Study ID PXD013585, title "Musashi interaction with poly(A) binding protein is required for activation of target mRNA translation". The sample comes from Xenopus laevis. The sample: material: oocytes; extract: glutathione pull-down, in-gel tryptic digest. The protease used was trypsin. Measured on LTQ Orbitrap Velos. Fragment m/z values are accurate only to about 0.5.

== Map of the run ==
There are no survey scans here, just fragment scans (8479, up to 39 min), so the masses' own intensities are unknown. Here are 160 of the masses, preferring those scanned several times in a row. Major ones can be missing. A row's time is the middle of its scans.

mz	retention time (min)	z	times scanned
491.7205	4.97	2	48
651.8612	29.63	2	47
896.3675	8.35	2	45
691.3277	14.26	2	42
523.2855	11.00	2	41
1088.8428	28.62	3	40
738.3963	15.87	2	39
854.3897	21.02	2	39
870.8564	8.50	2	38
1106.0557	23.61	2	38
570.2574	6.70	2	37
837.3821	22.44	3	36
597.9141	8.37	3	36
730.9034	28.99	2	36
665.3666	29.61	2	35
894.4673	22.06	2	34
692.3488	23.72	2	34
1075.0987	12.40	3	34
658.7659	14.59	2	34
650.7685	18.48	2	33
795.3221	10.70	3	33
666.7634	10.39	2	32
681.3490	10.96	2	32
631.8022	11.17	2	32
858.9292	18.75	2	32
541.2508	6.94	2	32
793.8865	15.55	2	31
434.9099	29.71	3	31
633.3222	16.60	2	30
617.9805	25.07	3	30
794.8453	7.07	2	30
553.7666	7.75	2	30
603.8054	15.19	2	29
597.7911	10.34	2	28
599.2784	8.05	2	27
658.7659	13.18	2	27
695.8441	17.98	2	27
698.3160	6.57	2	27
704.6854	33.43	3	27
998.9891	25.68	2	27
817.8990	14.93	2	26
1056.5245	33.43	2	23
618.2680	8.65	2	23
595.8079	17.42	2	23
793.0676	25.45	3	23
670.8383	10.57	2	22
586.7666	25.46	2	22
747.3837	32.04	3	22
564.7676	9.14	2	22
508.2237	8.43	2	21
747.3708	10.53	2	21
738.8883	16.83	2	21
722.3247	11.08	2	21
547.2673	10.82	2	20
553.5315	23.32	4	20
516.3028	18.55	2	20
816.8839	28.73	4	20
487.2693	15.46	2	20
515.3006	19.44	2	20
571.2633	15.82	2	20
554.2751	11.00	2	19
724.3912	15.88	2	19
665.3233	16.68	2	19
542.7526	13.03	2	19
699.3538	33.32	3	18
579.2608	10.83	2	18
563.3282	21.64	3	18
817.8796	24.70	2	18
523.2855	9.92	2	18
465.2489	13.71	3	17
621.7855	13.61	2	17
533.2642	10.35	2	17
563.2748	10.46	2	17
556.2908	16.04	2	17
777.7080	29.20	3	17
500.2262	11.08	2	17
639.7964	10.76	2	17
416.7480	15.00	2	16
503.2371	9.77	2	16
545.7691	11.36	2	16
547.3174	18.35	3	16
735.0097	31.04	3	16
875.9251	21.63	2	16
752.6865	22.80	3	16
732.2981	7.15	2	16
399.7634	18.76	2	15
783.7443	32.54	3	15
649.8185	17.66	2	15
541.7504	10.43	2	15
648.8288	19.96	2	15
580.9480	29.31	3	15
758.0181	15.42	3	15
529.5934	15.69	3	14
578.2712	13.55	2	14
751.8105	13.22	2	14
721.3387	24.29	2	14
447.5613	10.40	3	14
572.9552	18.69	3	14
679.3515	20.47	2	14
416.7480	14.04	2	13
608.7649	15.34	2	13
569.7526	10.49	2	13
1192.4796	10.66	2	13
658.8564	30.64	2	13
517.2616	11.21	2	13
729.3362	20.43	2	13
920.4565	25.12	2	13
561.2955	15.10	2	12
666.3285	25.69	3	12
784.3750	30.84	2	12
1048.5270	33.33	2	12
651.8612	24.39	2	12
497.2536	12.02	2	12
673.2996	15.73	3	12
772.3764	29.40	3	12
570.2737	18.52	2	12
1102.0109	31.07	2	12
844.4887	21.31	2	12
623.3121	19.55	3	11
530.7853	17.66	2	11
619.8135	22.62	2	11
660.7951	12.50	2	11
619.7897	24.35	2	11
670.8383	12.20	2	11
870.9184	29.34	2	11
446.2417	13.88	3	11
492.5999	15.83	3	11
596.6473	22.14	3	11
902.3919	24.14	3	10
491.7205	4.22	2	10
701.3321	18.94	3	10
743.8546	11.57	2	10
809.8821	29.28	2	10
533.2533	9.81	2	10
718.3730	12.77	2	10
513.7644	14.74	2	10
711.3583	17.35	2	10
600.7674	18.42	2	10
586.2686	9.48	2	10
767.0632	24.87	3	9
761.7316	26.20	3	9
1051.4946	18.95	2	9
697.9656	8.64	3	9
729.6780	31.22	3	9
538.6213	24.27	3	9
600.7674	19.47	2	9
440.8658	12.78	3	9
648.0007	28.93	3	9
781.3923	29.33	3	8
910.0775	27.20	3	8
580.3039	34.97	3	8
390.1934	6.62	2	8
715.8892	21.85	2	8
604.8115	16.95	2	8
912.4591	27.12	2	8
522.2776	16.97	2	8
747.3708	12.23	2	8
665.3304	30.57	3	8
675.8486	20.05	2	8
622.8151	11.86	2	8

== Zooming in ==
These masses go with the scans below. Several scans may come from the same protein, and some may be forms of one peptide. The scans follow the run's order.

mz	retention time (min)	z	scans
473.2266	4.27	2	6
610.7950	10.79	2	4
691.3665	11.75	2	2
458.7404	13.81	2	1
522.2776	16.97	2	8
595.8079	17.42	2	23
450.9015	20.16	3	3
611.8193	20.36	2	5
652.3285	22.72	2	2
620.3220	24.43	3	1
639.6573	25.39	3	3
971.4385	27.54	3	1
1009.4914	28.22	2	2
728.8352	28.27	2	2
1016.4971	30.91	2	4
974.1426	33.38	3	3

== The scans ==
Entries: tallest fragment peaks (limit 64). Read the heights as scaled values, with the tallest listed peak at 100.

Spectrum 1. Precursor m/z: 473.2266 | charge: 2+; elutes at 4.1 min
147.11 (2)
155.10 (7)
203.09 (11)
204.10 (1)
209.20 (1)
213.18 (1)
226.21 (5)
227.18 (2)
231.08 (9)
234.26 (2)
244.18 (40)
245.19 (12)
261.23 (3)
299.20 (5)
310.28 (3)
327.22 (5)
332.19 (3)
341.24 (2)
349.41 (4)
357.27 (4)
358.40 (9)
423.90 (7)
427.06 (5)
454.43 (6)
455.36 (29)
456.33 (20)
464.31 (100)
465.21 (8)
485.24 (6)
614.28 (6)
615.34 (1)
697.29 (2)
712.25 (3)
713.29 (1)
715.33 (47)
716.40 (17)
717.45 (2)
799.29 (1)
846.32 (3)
Interpreted peaks: 464.31 [precursor-H2O 2+] | 715.33 [y7] | 716.40 [y7 M+1] | 203.09 [a2] | 358.40 [y7 2+] | 231.08 [b2] | 423.90 [y8 2+] | 614.28 [y6] | 485.24 [y5] | 846.32 [y8] | 332.19 [b3] | 712.25 [b7] | 147.11 [y1] | 697.29 [y7-H2O] | 615.34 [y6 M+1] | 713.29 [b7 M+1] | 799.29 [b8]
Potential peptides:
* VMTEGGHSK (firm, 99%)

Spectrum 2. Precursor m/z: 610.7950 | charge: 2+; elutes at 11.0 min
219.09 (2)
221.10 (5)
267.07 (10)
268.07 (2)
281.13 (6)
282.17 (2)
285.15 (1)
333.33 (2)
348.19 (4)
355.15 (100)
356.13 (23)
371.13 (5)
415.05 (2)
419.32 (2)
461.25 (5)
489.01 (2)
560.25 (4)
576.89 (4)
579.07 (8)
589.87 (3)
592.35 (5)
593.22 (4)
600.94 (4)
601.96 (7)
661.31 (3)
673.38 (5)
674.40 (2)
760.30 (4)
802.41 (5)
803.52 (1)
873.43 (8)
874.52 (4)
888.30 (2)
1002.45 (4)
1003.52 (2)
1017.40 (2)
Interpreted peaks: 601.96 [precursor-H2O 2+] | 673.38 [b6] | 461.25 [y5] | 348.19 [a3] | 760.30 [b7] | 560.25 [b5] | 661.31 [y7] | 674.40 [b6 M+1] | 888.30 [b9] | 219.09 [a2]
Potential peptides:
* DMEPSLSGAVSK (good, 90%)

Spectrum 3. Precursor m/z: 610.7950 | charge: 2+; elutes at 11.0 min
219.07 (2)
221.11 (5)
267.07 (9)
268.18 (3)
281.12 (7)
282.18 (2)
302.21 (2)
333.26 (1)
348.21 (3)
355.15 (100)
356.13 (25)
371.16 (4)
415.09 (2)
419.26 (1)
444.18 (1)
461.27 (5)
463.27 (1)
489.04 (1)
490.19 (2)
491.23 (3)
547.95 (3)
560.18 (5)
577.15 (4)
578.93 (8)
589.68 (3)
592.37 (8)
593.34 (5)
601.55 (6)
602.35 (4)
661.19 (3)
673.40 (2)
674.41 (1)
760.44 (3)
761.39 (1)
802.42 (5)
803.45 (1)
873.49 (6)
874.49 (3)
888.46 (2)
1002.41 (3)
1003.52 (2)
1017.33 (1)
Same precursor as scan 2 and at about the same time. Recurring here: scan 2's b5, b6, b7, y5 and y7.
Interpreted peaks: 461.27 [y5] | 560.18 [b5] | 760.44 [b7] | 348.21 [a3] | 661.19 [y7] | 673.40 [b6] | 674.41 [b6 M+1] | 761.39 [b7 M+1]
Potential peptides:
* DMEPSLSGAVSK (good, 90%)

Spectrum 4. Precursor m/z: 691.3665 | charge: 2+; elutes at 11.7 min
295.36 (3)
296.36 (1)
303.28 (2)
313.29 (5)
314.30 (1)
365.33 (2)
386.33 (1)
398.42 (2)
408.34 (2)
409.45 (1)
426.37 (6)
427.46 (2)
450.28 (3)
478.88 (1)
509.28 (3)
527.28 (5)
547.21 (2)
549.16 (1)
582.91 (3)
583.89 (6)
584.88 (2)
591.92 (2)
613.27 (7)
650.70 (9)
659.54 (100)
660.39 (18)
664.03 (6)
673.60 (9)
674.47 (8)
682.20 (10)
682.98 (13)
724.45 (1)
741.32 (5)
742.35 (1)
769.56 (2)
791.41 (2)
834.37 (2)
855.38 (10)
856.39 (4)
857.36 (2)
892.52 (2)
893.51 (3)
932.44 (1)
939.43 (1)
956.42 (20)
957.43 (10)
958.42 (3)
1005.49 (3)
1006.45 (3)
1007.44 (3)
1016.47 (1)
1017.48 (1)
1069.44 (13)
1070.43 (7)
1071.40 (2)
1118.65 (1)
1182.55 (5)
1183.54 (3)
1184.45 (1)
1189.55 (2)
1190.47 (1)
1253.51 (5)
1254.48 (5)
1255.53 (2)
Interpreted peaks: 956.42 [y7] | 1069.44 [y8] | 855.38 [y6] | 682.20 [precursor-H2O 2+] | 957.43 [y7 M+1] | 613.27 [y4] | 1070.43 [y8 M+1] | 426.37 [b4] | 527.28 [b5] | 1182.55 [y9] | 741.32 [y5] | 313.29 [b3] | 1253.51 [y10] | 856.39 [y6 M+1] | 509.28 [b5-H2O] | 1183.54 [y9 M+1] | 450.28 [y3] | 769.56 [b7] | 591.92 [y9 2+] | 303.28 [y2] | 427.46 [b4 M+1] | 742.35 [y5 M+1]
Potential peptides:
* KAILTNQYM(+15.99)QR (firm, 99%)

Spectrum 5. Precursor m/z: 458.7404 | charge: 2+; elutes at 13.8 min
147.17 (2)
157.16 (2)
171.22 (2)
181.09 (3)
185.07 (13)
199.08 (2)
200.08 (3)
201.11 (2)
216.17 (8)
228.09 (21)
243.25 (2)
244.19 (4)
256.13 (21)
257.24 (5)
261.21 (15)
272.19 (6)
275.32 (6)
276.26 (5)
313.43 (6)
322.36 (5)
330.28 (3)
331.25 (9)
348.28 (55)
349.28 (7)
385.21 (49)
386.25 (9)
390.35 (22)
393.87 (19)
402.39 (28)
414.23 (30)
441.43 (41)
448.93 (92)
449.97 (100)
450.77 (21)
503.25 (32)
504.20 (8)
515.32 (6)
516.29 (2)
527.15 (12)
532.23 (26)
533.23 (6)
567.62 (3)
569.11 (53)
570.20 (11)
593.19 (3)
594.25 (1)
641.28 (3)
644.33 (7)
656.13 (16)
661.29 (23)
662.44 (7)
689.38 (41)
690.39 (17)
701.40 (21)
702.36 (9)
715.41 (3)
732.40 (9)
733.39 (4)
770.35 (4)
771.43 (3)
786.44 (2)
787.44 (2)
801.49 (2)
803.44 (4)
Interpreted peaks: 449.97 [precursor-H2O 2+] | 348.28 [y3] | 569.11 [b6] | 385.21 [b4] | 402.39 [y8 2+] | 532.23 [y5] | 661.29 [y6] | 256.13 [b3] | 228.09 [a3] | 656.13 [b7] | 261.21 [y2] | 185.07 [b2] | 570.20 [b6 M+1] | 732.40 [y7] | 386.25 [b4 M+1] | 331.25 [y6 2+ or y3-NH3] | 662.44 [y6 M+1] | 644.33 [y6-NH3] | 515.32 [y5-NH3] | 533.23 [y5 M+1] | 770.35 [b8] | 244.19 [y2-NH3] | 803.44 [y8] | 733.39 [y7 M+1] | 330.28 [y3-H2O] | 715.41 [y7-NH3] | 771.43 [b8 M+1] | 786.44 [y8-NH3] | 516.29 [y5-NH3 M+1] | 147.17 [y1] | 157.16 [a2]
Potential peptides:
* (+42.01)-AAAEALSNK (firm, 99%)

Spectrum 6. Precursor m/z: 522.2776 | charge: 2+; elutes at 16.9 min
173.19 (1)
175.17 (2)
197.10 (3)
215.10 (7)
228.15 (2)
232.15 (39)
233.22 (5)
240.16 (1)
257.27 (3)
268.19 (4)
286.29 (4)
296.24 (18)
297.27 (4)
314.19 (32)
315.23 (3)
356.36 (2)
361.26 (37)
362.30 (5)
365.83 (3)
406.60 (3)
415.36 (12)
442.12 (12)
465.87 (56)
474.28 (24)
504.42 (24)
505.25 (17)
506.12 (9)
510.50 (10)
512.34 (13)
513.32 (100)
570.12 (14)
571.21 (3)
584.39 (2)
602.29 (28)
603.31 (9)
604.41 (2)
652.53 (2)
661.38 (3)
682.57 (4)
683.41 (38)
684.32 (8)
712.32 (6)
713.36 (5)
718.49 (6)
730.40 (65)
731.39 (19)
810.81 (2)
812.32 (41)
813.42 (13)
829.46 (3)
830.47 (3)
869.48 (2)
Interpreted peaks: 683.41 [b7] | 361.26 [y3] | 474.28 [y4] | 731.39 [y7] | 296.24 [b3-NH3] | 684.32 [b7 M+1] | 362.30 [y3 M+1] | 175.17 [y1] | 869.48 [b9]
Potential peptides:
* TPNTVGLGER (good, 95%)

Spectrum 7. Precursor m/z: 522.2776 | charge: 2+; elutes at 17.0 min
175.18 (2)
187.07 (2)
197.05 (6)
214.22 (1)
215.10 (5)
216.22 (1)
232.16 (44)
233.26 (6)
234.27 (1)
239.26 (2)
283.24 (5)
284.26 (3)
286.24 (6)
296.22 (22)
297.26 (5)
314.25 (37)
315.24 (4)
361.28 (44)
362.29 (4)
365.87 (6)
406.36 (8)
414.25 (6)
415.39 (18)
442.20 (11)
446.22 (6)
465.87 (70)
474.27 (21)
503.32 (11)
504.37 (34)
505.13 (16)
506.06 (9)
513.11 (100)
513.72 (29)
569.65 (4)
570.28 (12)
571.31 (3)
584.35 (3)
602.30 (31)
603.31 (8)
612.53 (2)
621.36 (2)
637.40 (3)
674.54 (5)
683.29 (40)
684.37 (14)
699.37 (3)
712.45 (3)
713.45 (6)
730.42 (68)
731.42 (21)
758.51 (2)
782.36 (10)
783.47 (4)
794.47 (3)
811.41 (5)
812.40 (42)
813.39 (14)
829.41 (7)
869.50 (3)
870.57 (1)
Same precursor as scan 6 and at about the same time. The peaks in common include scan 6's b7, b9, y1, y3 and y4.
Interpreted peaks: 361.28 [y3] | 683.29 [b7] | 296.22 [b3-NH3] | 474.27 [y4] | 684.37 [b7 M+1] | 570.28 [b6] | 286.24 [y2-H2O] | 713.45 [y7-H2O] | 414.25 [b4] | 362.29 [y3 M+1] | 712.45 [a8] | 571.31 [b6 M+1] | 869.50 [b9] | 175.18 [y1] | 870.57 [b9 M+1]
Potential peptides:
* TPNTVGLGER (good, 85%)
* TPNTVGLEGR (speculative, 10%)
The order of two neighbouring residues is in doubt.

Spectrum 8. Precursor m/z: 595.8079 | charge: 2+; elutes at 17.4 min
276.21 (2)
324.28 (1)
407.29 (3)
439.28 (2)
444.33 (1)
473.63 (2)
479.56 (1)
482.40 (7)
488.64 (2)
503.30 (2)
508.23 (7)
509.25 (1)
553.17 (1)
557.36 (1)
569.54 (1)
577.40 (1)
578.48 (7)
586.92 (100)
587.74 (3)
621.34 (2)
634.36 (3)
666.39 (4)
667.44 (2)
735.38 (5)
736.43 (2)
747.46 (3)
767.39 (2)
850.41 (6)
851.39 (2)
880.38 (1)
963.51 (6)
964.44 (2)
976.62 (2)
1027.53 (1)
Interpreted peaks: 586.92 [precursor-H2O 2+] | 482.40 [y8 2+] | 508.23 [y4] | 963.51 [y8] | 850.41 [y7] | 735.38 [y6] | 666.39 [b6-NH3] | 407.29 [y3] | 964.44 [y8 M+1] | 621.34 [y5] | 851.39 [y7 M+1] | 767.39 [b7-NH3] | 439.28 [b4-NH3] | 667.44 [b6-NH3 M+1] | 736.43 [y6 M+1] | 276.21 [y2] | 509.25 [y4 M+1]
Potential peptides:
* QVLDNLTMEK (good, 90%)

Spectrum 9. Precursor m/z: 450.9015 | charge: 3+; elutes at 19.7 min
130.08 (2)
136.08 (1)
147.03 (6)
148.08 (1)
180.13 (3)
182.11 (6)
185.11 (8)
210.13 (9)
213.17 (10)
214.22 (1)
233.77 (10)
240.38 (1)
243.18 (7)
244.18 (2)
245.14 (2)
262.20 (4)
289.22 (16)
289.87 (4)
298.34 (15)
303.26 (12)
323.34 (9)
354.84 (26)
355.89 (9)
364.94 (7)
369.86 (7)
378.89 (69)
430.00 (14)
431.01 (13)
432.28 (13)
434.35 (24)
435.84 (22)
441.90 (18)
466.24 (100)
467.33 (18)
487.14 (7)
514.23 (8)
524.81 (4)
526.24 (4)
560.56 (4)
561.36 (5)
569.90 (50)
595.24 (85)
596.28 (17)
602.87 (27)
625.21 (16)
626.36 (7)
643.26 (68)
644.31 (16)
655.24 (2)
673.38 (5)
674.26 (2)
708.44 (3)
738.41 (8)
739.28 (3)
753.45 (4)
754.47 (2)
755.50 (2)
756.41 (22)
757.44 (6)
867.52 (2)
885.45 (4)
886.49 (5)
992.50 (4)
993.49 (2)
Interpreted peaks: 466.24 [y3] | 595.24 [y4] | 378.89 [b7 2+] | 643.26 [b6] | 569.90 [y9 2+] | 602.87 [b10 2+] | 354.84 [y5 2+] | 434.35 [b8-H2O 2+] | 756.41 [b7] | 467.33 [y3 M+1] | 596.28 [y4 M+1] | 644.31 [b6 M+1] | 298.34 [y4 2+] | 303.26 [y2] | 233.77 [y3 2+] | 213.17 [b2] | 514.23 [b5] | 738.41 [b7-H2O] | 185.11 [a2] | 369.86 [b7-H2O 2+] | 757.44 [b7 M+1] | 147.03 [y1] | 885.45 [b8] | 524.81 [b9 2+] | 526.24 [y8 2+] | 708.44 [y5] | 739.28 [b7-H2O M+1] | 136.08 [imm. Y]
Potential peptides:
* VISVDELEYRQ (firm, 99%)

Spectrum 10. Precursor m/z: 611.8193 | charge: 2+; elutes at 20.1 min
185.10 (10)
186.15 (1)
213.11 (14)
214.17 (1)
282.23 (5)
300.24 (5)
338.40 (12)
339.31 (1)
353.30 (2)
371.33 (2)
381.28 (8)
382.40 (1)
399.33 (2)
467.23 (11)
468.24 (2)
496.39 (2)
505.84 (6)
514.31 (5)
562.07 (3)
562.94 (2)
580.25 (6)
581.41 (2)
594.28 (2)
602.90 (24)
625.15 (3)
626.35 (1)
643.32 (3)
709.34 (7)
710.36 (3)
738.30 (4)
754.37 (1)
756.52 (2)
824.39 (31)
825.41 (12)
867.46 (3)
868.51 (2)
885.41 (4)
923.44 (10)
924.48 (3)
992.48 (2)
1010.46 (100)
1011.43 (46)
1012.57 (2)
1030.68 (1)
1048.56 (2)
Compared with scan 9, this peptide measures about 128.06 Da lighter. Recurring here: that scan's b2, b5, b6, b7 and b8. Shifted by that mass, divided by the ion's charge: scan 9's y4 to 467.23 (y3 here), y5 to 580.25 (y4 here), y9 2+ to 505.84 (y8 2+ here).
Interpreted peaks: 1010.46 [y8] | 1011.43 [y8 M+1] | 824.39 [y6] | 602.90 [precursor-H2O 2+] | 213.11 [b2] | 825.41 [y6 M+1] | 467.23 [y3] | 185.10 [a2] | 923.44 [y7] | 381.28 [b4-H2O] | 709.34 [y5] | 580.25 [y4] | 505.84 [y8 2+] | 300.24 [b3] | 514.31 [b5] | 282.23 [b3-H2O] | 885.41 [b8] | 738.30 [b7-H2O] | 867.46 [b8-H2O] | 924.48 [y7 M+1] | 710.36 [y5 M+1] | 643.32 [b6] | 756.52 [b7] | 468.24 [y3 M+1] | 581.41 [y4 M+1] | 992.48 [y8-H2O] | 868.51 [b8-H2O M+1] | 1048.56 [b9] | 382.40 [b4-H2O M+1]
Potential peptides:
* VISVDELEYR (firm, 99%)

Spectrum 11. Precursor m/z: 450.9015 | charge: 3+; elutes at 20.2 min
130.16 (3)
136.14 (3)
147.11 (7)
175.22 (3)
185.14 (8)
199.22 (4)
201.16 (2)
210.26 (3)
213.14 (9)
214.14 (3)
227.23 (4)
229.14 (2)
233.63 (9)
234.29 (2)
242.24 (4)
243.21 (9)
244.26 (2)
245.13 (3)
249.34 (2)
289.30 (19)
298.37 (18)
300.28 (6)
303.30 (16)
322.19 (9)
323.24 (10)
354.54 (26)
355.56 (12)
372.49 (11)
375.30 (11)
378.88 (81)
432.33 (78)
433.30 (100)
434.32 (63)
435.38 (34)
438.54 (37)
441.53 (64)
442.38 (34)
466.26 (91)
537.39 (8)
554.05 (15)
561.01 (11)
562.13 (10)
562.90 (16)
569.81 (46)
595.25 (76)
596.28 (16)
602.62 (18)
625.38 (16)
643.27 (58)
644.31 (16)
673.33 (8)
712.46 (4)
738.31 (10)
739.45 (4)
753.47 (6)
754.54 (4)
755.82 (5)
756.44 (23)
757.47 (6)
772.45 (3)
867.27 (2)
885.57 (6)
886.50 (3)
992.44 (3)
Same precursor as scan 9. Shared peaks include scan 9's y1, y2, y3, y3 2+, y4, y4 2+, y5 2+ and y9 2+.
Interpreted peaks: 466.26 [y3] | 378.88 [b7 2+] | 595.25 [y4] | 643.27 [b6] | 569.81 [y9 2+] | 354.54 [y5 2+] | 756.44 [b7] | 298.37 [y4 2+] | 625.38 [b6-H2O] | 596.28 [y4 M+1] | 303.30 [y2] | 644.31 [b6 M+1] | 561.01 [y9-H2O 2+] | 322.19 [b6 2+] | 233.63 [y3 2+] | 213.14 [b2] | 185.14 [a2] | 147.11 [y1] | 885.57 [b8] | 757.47 [b7 M+1] | 300.28 [b3] | 136.14 [imm. Y] | 886.50 [b8 M+1]
Potential peptides:
* VISVDELEYRQ (firm, 99%)

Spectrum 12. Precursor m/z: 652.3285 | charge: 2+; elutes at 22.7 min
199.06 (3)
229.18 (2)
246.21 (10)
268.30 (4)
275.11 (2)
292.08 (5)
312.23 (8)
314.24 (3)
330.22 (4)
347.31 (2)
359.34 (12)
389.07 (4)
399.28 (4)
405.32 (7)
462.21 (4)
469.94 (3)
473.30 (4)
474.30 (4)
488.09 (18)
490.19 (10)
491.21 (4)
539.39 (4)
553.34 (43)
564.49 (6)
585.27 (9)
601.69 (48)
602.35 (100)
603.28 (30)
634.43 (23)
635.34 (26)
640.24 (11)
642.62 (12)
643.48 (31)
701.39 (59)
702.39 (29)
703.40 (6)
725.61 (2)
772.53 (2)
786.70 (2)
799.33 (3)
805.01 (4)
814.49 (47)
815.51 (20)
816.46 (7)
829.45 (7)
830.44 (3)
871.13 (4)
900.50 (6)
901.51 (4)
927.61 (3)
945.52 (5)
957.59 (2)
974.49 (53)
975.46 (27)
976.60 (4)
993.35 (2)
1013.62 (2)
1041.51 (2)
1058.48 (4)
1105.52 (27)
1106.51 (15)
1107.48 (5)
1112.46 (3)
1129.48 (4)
Interpreted peaks: 602.35 [y5] | 701.39 [y6] | 974.49 [y8] | 601.69 [y10 2+] | 814.49 [y7] | 553.34 [y9 2+] | 643.48 [precursor-H2O 2+] | 603.28 [b5] | 702.39 [b6] | 1105.52 [y9] | 975.46 [y8 M+1] | 815.51 [y7 M+1] | 488.09 [y8 2+] | 1106.51 [y9 M+1] | 359.34 [y3] | 246.21 [y2] | 490.19 [b4] | 585.27 [b5-H2O or y5-NH3] | 312.23 [b3-H2O] | 703.40 [b6 M+1] | 945.52 [b8] | 1129.48 [b10] | 491.21 [b4 M+1] | 330.22 [b3] | 1058.48 [b9] | 462.21 [a4] | 1112.46 [b10-NH3] | 199.06 [b2] | 799.33 [b7-NH3] | 957.59 [y8-NH3] | 229.18 [y2-NH3] | 1041.51 [b9-NH3]
Potential peptides:
* TPMC(+57.02)LVNELAR (firm, 99%)

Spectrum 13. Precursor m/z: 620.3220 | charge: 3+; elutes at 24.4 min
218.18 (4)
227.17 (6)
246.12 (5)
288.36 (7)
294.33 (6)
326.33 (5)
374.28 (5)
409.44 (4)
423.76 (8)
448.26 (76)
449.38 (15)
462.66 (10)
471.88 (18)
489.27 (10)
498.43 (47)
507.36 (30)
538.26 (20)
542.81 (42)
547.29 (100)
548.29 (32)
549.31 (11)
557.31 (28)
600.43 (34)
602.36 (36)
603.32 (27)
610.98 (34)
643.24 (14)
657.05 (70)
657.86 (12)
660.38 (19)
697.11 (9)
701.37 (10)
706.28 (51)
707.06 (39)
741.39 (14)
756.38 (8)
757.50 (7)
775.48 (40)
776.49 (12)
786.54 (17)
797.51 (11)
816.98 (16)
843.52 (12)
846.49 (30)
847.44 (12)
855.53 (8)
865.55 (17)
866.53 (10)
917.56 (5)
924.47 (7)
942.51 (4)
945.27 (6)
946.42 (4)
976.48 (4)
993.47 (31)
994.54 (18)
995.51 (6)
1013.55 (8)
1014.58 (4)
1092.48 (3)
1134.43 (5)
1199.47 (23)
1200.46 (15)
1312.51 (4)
Interpreted peaks: 547.29 [y4] | 448.26 [y3] | 657.05 [b13 2+] | 706.28 [b14 2+] | 498.43 [b10-H2O 2+] | 542.81 [b11 2+] | 775.48 [y6] | 600.43 [b12 2+] | 548.29 [y4 M+1] | 507.36 [b10 2+] | 846.49 [y7] | 557.31 [b5] | 1199.47 [b12] | 660.38 [y5] | 471.88 [b9 2+] | 786.54 [b15 2+] | 816.98 [y15 2+] | 449.38 [y3 M+1] | 1200.46 [b12 M+1] | 741.39 [b7] | 847.44 [y7 M+1] | 776.49 [y6 M+1] | 462.66 [b9-H2O 2+] | 423.76 [y7 2+] | 1013.55 [b10] | 855.53 [b8] | 288.36 [y2] | 924.47 [b9-H2O] | 227.17 [b2] | 917.56 [y8] | 326.33 [b3] | 1014.58 [b10 M+1] | 942.51 [b9]
Potential peptides:
* ILVC(+57.02)APSNSAADLVC(+57.02)LR (firm, 99%)

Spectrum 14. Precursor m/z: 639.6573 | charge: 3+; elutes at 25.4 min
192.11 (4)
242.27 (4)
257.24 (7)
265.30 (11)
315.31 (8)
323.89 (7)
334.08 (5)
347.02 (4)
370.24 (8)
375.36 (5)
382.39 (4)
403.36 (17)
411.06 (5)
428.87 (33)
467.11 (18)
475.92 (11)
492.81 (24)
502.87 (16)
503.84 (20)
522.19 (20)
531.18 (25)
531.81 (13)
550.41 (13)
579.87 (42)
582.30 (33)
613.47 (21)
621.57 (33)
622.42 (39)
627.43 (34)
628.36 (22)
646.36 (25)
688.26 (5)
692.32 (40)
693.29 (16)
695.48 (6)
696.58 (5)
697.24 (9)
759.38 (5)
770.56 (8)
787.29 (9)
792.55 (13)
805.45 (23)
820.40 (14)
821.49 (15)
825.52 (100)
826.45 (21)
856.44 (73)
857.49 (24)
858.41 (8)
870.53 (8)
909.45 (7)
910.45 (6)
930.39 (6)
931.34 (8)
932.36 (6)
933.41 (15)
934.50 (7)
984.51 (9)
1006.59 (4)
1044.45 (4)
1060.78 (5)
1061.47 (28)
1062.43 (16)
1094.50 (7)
Interpreted peaks: 856.44 [y8] | 579.87 [b10 2+] | 692.32 [b6] | 627.43 [b11-H2O 2+] | 428.87 [y8 2+] | 1061.47 [b9] | 531.18 [b9 2+ or y5-H2O] | 646.36 [y6] | 492.81 [y9 2+] | 857.49 [y8 M+1] | 805.45 [b7] | 613.47 [y11 2+] | 467.11 [b8 2+] | 403.36 [b7 2+] | 1062.43 [b9 M+1] | 693.29 [b6 M+1] | 933.41 [b8] | 792.55 [y15 2+] | 787.29 [b7-H2O] | 984.51 [y9] | 315.31 [y3] | 323.89 [y6 2+] | 934.50 [b8 M+1] | 334.08 [b2] | 759.38 [y7] | 1044.45 [b9-NH3]
Potential peptides:
* WFGSDVLQQPLPSM(+15.99)PAK (firm, 99%)

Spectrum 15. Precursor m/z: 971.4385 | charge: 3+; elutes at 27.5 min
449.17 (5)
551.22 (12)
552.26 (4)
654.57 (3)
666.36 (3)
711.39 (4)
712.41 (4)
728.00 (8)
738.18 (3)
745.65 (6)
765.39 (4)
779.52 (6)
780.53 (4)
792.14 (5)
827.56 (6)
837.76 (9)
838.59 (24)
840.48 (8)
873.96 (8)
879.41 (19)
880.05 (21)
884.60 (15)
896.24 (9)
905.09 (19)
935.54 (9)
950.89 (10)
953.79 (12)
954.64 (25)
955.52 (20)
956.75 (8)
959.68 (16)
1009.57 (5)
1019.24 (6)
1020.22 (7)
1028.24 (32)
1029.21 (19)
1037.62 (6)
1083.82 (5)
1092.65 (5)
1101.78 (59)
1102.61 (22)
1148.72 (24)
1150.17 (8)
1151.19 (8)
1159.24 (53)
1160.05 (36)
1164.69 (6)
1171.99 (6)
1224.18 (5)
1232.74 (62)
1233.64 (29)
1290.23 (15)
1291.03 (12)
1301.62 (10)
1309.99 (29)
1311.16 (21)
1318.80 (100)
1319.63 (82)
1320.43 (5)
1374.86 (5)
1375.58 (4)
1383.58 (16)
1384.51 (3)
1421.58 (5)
Interpreted peaks: 1318.80 [y22 2+] | 1232.74 [y20 2+] | 1101.78 [y18 2+] | 1159.24 [y19 2+] | 1028.24 [y17 2+] | 954.64 [y16-H2O 2+] | 879.41 [y22 3+] | 1383.58 [b23 2+ or y23 2+] | 884.60 [y14 2+] | 1290.23 [y21 2+] | 551.22 [y4] | 1150.17 [y19-H2O 2+] | 728.00 [y11 2+] | 827.56 [y13 2+] | 779.52 [y6] | 1037.62 [y8] | 1092.65 [y18-H2O 2+] | 792.14 [y12 2+] | 449.17 [b4] | 552.26 [y4 M+1] | 711.39 [b6] | 666.36 [y5] | 654.57 [y10 2+]
Potential peptides:
* FEGDFDFESANAQFNREELDKEFK (firm, 99%)

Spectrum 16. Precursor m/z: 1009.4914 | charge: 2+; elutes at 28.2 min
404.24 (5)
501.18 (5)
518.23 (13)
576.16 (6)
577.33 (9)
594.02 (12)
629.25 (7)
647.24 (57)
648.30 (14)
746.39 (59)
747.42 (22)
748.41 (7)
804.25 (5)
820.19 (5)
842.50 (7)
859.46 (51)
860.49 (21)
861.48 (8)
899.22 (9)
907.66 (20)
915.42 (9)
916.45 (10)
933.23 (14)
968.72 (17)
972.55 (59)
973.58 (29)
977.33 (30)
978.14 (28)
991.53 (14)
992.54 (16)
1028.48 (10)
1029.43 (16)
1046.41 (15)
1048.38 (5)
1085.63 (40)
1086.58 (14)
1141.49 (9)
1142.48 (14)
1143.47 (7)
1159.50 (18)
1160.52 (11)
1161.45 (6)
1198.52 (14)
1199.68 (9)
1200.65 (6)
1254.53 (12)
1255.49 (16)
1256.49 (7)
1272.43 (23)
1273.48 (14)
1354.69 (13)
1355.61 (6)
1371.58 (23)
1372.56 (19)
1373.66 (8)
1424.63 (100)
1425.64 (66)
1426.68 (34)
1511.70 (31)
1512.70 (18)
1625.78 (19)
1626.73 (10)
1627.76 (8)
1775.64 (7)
Interpreted peaks: 1424.63 [y12] | 1425.64 [y12 M+1] | 746.39 [y6] | 972.55 [y8] | 647.24 [y5] | 859.46 [y7] | 1085.63 [y9] | 1511.70 [y13] | 973.58 [y8 M+1] | 1272.43 [b12] | 1371.58 [b13] | 747.42 [y6 M+1] | 860.49 [y7 M+1] | 907.66 [y16 2+] | 1372.56 [b13 M+1] | 1625.78 [y14] | 1159.50 [b11] | 1512.70 [y13 M+1] | 1029.43 [b10-NH3] | 1255.49 [b12-NH3] | 1046.41 [b10] | 1086.58 [y9 M+1] | 648.30 [y5 M+1] | 1198.52 [y10] | 1273.48 [b12 M+1] | 1142.48 [b11-NH3] | 933.23 [b9] | 518.23 [y4] | 1354.69 [b13-NH3] | 594.02 [b6] | 1254.53 [b12-H2O] | 1160.52 [b11 M+1] | 916.45 [b9-NH3] | 1626.73 [y14 M+1] | 1028.48 [b10-H2O] | 1141.49 [b11-H2O] | 1199.68 [y10 M+1] | 915.42 [b9-H2O] | 1143.47 [b11-NH3 M+1] | 629.25 [y5-H2O] | 1256.49 [b12-NH3 M+1] | 842.50 [y7-NH3] | 576.16 [b6-H2O] | 1355.61 [b13-NH3 M+1] | 501.18 [y4-NH3] | 404.24 [y3] | 820.19 [b8]
Potential peptides:
* GM(+15.99)GMNSPELLLLVENC(+57.02)PK (fair, 80%)
* GMGM(+15.99)NSPELLLLVENC(+57.02)PK (speculative, 15%)
Localization is not certain.

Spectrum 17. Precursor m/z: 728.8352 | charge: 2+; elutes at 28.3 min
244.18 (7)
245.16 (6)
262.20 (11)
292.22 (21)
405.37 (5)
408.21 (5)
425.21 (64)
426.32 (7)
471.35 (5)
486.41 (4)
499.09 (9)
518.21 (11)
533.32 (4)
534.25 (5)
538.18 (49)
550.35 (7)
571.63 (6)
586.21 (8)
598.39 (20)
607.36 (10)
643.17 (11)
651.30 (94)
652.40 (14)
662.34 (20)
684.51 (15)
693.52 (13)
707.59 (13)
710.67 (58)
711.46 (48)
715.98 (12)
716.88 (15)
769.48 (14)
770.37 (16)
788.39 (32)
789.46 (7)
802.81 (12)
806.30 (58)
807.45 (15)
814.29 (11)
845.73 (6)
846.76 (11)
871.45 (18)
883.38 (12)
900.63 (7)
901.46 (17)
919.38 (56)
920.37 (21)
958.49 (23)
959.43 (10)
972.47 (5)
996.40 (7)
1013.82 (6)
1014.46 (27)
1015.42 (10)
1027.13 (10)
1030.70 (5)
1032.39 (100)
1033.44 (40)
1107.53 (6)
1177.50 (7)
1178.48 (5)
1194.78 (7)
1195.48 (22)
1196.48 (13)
Interpreted peaks: 1032.39 [b9] | 651.30 [y5] | 425.21 [y3] | 806.30 [b7] | 919.38 [b8] | 538.18 [y4] | 1033.44 [b9 M+1] | 788.39 [b7-H2O] | 1014.46 [b9-H2O] | 958.49 [y8] | 1195.48 [b10] | 920.37 [b8 M+1] | 871.45 [y7] | 901.46 [b8-H2O] | 807.45 [b7 M+1] | 652.40 [y5 M+1] | 1196.48 [b10 M+1] | 262.20 [y2] | 814.29 [y6] | 643.17 [b6] | 1015.42 [b9-H2O M+1] | 959.43 [y8 M+1] | 499.09 [b4] | 586.21 [b5] | 426.32 [y3 M+1] | 244.18 [y2-H2O] | 1177.50 [b10-H2O] | 789.46 [b7-H2O M+1] | 408.21 [y3-NH3] | 471.35 [a4] | 1178.48 [b10-H2O M+1]
Potential peptides:
* YSTFSGYLLYQD (firm, 99%)

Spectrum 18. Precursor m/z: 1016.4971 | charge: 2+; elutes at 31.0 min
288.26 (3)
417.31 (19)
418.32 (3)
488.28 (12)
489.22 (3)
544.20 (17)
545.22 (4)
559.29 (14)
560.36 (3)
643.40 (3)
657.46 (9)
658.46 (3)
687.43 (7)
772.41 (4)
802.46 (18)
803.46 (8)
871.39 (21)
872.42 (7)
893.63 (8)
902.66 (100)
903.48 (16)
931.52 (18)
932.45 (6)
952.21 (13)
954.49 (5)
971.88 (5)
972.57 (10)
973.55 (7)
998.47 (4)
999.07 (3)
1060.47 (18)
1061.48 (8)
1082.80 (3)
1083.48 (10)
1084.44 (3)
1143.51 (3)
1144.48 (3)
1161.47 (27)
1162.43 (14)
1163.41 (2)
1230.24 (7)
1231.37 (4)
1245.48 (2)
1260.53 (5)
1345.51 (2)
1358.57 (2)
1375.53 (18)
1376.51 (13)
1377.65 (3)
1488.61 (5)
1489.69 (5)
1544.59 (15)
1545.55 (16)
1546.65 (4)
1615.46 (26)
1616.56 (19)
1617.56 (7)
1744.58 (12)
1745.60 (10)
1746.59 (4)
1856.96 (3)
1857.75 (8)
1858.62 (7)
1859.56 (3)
Interpreted peaks: 902.66 [y16 2+] | 1161.47 [y10] | 1615.46 [b15] | 871.39 [b8] | 417.31 [y3] | 1616.56 [b15 M+1] | 1375.53 [y12] | 931.52 [y8] | 1060.47 [y9] | 802.46 [y7] | 544.20 [b5] | 1545.55 [b14 M+1] | 1544.59 [b14] | 559.29 [y5] | 1162.43 [y10 M+1] | 1376.51 [y12 M+1] | 952.21 [y17 2+] | 1744.58 [b16] | 488.28 [y4] | 972.57 [b9] | 1083.48 [b10-H2O] | 1745.60 [b16 M+1] | 657.46 [b6] | 1857.75 [b17] | 893.63 [y16-H2O 2+] | 1061.48 [y9 M+1] | 803.46 [y7 M+1] | 1858.62 [b17 M+1] | 687.43 [y6] | 872.42 [b8 M+1] | 973.55 [b9 M+1] | 932.45 [y8 M+1] | 1489.69 [y13 M+1] | 1260.53 [y11] | 1488.61 [y13] | 954.49 [b9-H2O] | 545.22 [b5 M+1] | 772.41 [b7] | 288.26 [y2] | 658.46 [b6 M+1] | 418.32 [y3 M+1] | 1084.44 [b10-H2O M+1] | 1143.51 [y10-H2O] | 560.36 [y5 M+1] | 489.22 [y4 M+1] | 1358.57 [y12-NH3] | 1345.51 [b12]
Potential peptides:
* (+42.01)-SVPAFIDVTEEDQAAELR (firm, 99%)

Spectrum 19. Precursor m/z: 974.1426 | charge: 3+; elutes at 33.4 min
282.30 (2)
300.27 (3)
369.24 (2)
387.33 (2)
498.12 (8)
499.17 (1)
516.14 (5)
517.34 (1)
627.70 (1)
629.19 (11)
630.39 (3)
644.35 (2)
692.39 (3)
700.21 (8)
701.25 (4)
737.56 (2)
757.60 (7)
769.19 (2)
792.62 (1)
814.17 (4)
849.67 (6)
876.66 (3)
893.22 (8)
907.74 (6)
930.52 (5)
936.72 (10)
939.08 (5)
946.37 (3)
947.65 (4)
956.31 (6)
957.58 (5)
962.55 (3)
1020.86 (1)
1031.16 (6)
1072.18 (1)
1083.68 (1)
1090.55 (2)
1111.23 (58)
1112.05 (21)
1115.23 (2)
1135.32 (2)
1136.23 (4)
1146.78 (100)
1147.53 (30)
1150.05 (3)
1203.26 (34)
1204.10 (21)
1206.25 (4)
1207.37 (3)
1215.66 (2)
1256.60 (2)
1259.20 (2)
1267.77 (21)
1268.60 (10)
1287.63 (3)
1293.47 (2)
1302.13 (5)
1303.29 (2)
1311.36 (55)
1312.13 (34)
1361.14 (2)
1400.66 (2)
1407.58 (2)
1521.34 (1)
Interpreted peaks: 1146.78 [y20 2+] | 1111.23 [y19 2+] | 1311.36 [y23 2+] | 1203.26 [y21 2+] | 1267.77 [y22 2+] | 629.19 [b6] | 936.72 [y25 3+] | 498.12 [b5-H2O] | 700.21 [b7] | 893.22 [y16 2+] | 757.60 [y13 2+] | 849.67 [y15 2+] | 1031.16 [y18 2+] | 1302.13 [y23-H2O 2+] | 516.14 [b5] | 814.17 [y14 2+] | 701.25 [b7 M+1] | 300.27 [b3] | 692.39 [y6] | 630.39 [b6 M+1] | 1287.63 [y11] | 1115.23 [b20 2+] | 1400.66 [y12] | 1407.58 [b13] | 517.34 [b5 M+1] | 499.17 [b5-H2O M+1]
Potential peptides:
* (+42.01)-ASVSELAC(+57.02)IYSALILHDDEVSITEDK (firm, 99%)

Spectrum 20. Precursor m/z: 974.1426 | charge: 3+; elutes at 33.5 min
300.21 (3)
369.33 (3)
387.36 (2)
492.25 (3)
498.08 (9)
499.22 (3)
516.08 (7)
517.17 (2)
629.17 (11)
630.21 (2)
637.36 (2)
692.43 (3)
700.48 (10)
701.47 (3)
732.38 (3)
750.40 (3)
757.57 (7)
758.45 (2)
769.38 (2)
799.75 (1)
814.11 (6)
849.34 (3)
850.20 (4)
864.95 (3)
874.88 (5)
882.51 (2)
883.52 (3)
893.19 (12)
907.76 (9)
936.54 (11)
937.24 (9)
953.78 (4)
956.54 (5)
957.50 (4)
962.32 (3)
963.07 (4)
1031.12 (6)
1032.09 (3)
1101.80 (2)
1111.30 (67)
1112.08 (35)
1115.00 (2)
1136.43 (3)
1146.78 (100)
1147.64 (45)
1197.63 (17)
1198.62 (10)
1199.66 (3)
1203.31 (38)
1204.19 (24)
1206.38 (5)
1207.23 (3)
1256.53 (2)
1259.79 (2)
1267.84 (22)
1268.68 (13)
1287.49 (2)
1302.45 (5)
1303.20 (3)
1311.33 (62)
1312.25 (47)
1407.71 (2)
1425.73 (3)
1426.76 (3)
The same precursor as scan 19 and at about the same time. Shared peaks include scan 19's y16 2+, y18 2+, y19 2+, y20 2+, y21 2+, y22 2+, y23 2+ and y25 3+.
Interpreted peaks: 1146.78 [y20 2+] | 1111.30 [y19 2+] | 1311.33 [y23 2+] | 1203.31 [y21 2+] | 1267.84 [y22 2+] | 893.19 [y16 2+] | 629.17 [b6] | 936.54 [y25 3+] | 700.48 [b7 or y12 2+] | 907.76 [y24 3+] | 498.08 [b5-H2O] | 757.57 [y13 2+] | 516.08 [b5] | 1031.12 [y18 2+] | 814.11 [y14 2+] | 1136.43 [b10] | 849.34 [y15 2+] | 499.22 [b5-H2O M+1] | 692.43 [y6] | 492.25 [y4] | 300.21 [b3] | 1287.49 [y11] | 1115.00 [b20 2+] | 1407.71 [b13] | 517.17 [b5 M+1] | 630.21 [b6 M+1]
Potential peptides:
* (+42.01)-ASVSELAC(+57.02)IYSALILHDDEVSITEDK (firm, 99%)

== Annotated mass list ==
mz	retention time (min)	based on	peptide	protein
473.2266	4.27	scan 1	VMTEGGHSK	epabp-b (or a close relative)
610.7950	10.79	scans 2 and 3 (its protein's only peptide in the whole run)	DMEPSLSGAVSK	aox1.S (rests on one peptide)
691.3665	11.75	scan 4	KAILTNQYM(+15.99)QR	epabp-b (or a close relative)
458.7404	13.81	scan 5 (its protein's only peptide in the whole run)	(+42.01)-AAAEALSNK	Eukaryotic translation initiation factor 4E type 1B (A0A974HRS2) (rests on one peptide)
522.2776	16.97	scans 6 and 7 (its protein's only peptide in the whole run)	TPNTVGLGER	agap2.L (rests on one peptide)
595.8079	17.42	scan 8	QVLDNLTMEK	KRT9 of Homo sapiens (or a close relative), a contaminant
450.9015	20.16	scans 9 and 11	VISVDELEYRQ	eif4enif1.S
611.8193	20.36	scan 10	VISVDELEYR	eif4enif1.S
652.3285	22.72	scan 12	TPMC(+57.02)LVNELAR	stau2.L
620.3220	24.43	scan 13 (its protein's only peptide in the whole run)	ILVC(+57.02)APSNSAADLVC(+57.02)LR	RNA helicase Mov10l1 (A0A974DBN8) (rests on one peptide)
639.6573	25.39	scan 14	WFGSDVLQQPLPSM(+15.99)PAK	eif4enif1.S
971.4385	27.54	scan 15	FEGDFDFESANAQFNREELDKEFK	lsm14b-b
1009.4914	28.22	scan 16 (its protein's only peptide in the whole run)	GM(+15.99)GMNSPELLLLVENC(+57.02)PK (site uncertain)	sympk (rests on one peptide)
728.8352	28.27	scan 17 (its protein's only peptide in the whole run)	YSTFSGYLLYQD	Caprin-2 (A0A974DCM1) (rests on one peptide)
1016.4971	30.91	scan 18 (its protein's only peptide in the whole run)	(+42.01)-SVPAFIDVTEEDQAAELR	eif3m (rests on one peptide)
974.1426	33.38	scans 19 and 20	(+42.01)-ASVSELAC(+57.02)IYSALILHDDEVSITEDK	rplp1.L

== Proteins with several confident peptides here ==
- Scans 1 and 4: 2 peptides of Embryonic polyadenylate-binding protein B (epabp-b, Q6GR16). These scans cover residues 325-333 and 375-385 of its 629 residues. Each could also come from a close relative.
- Scans 9, 10, 11 and 14: 3 peptides of Eukaryotic translation initiation factor 4E nuclear import factor 1 S homeolog isoform X1 (eif4enif1.S, A0A8J1LRY4). These scans cover residues 956-983 of its 983 residues.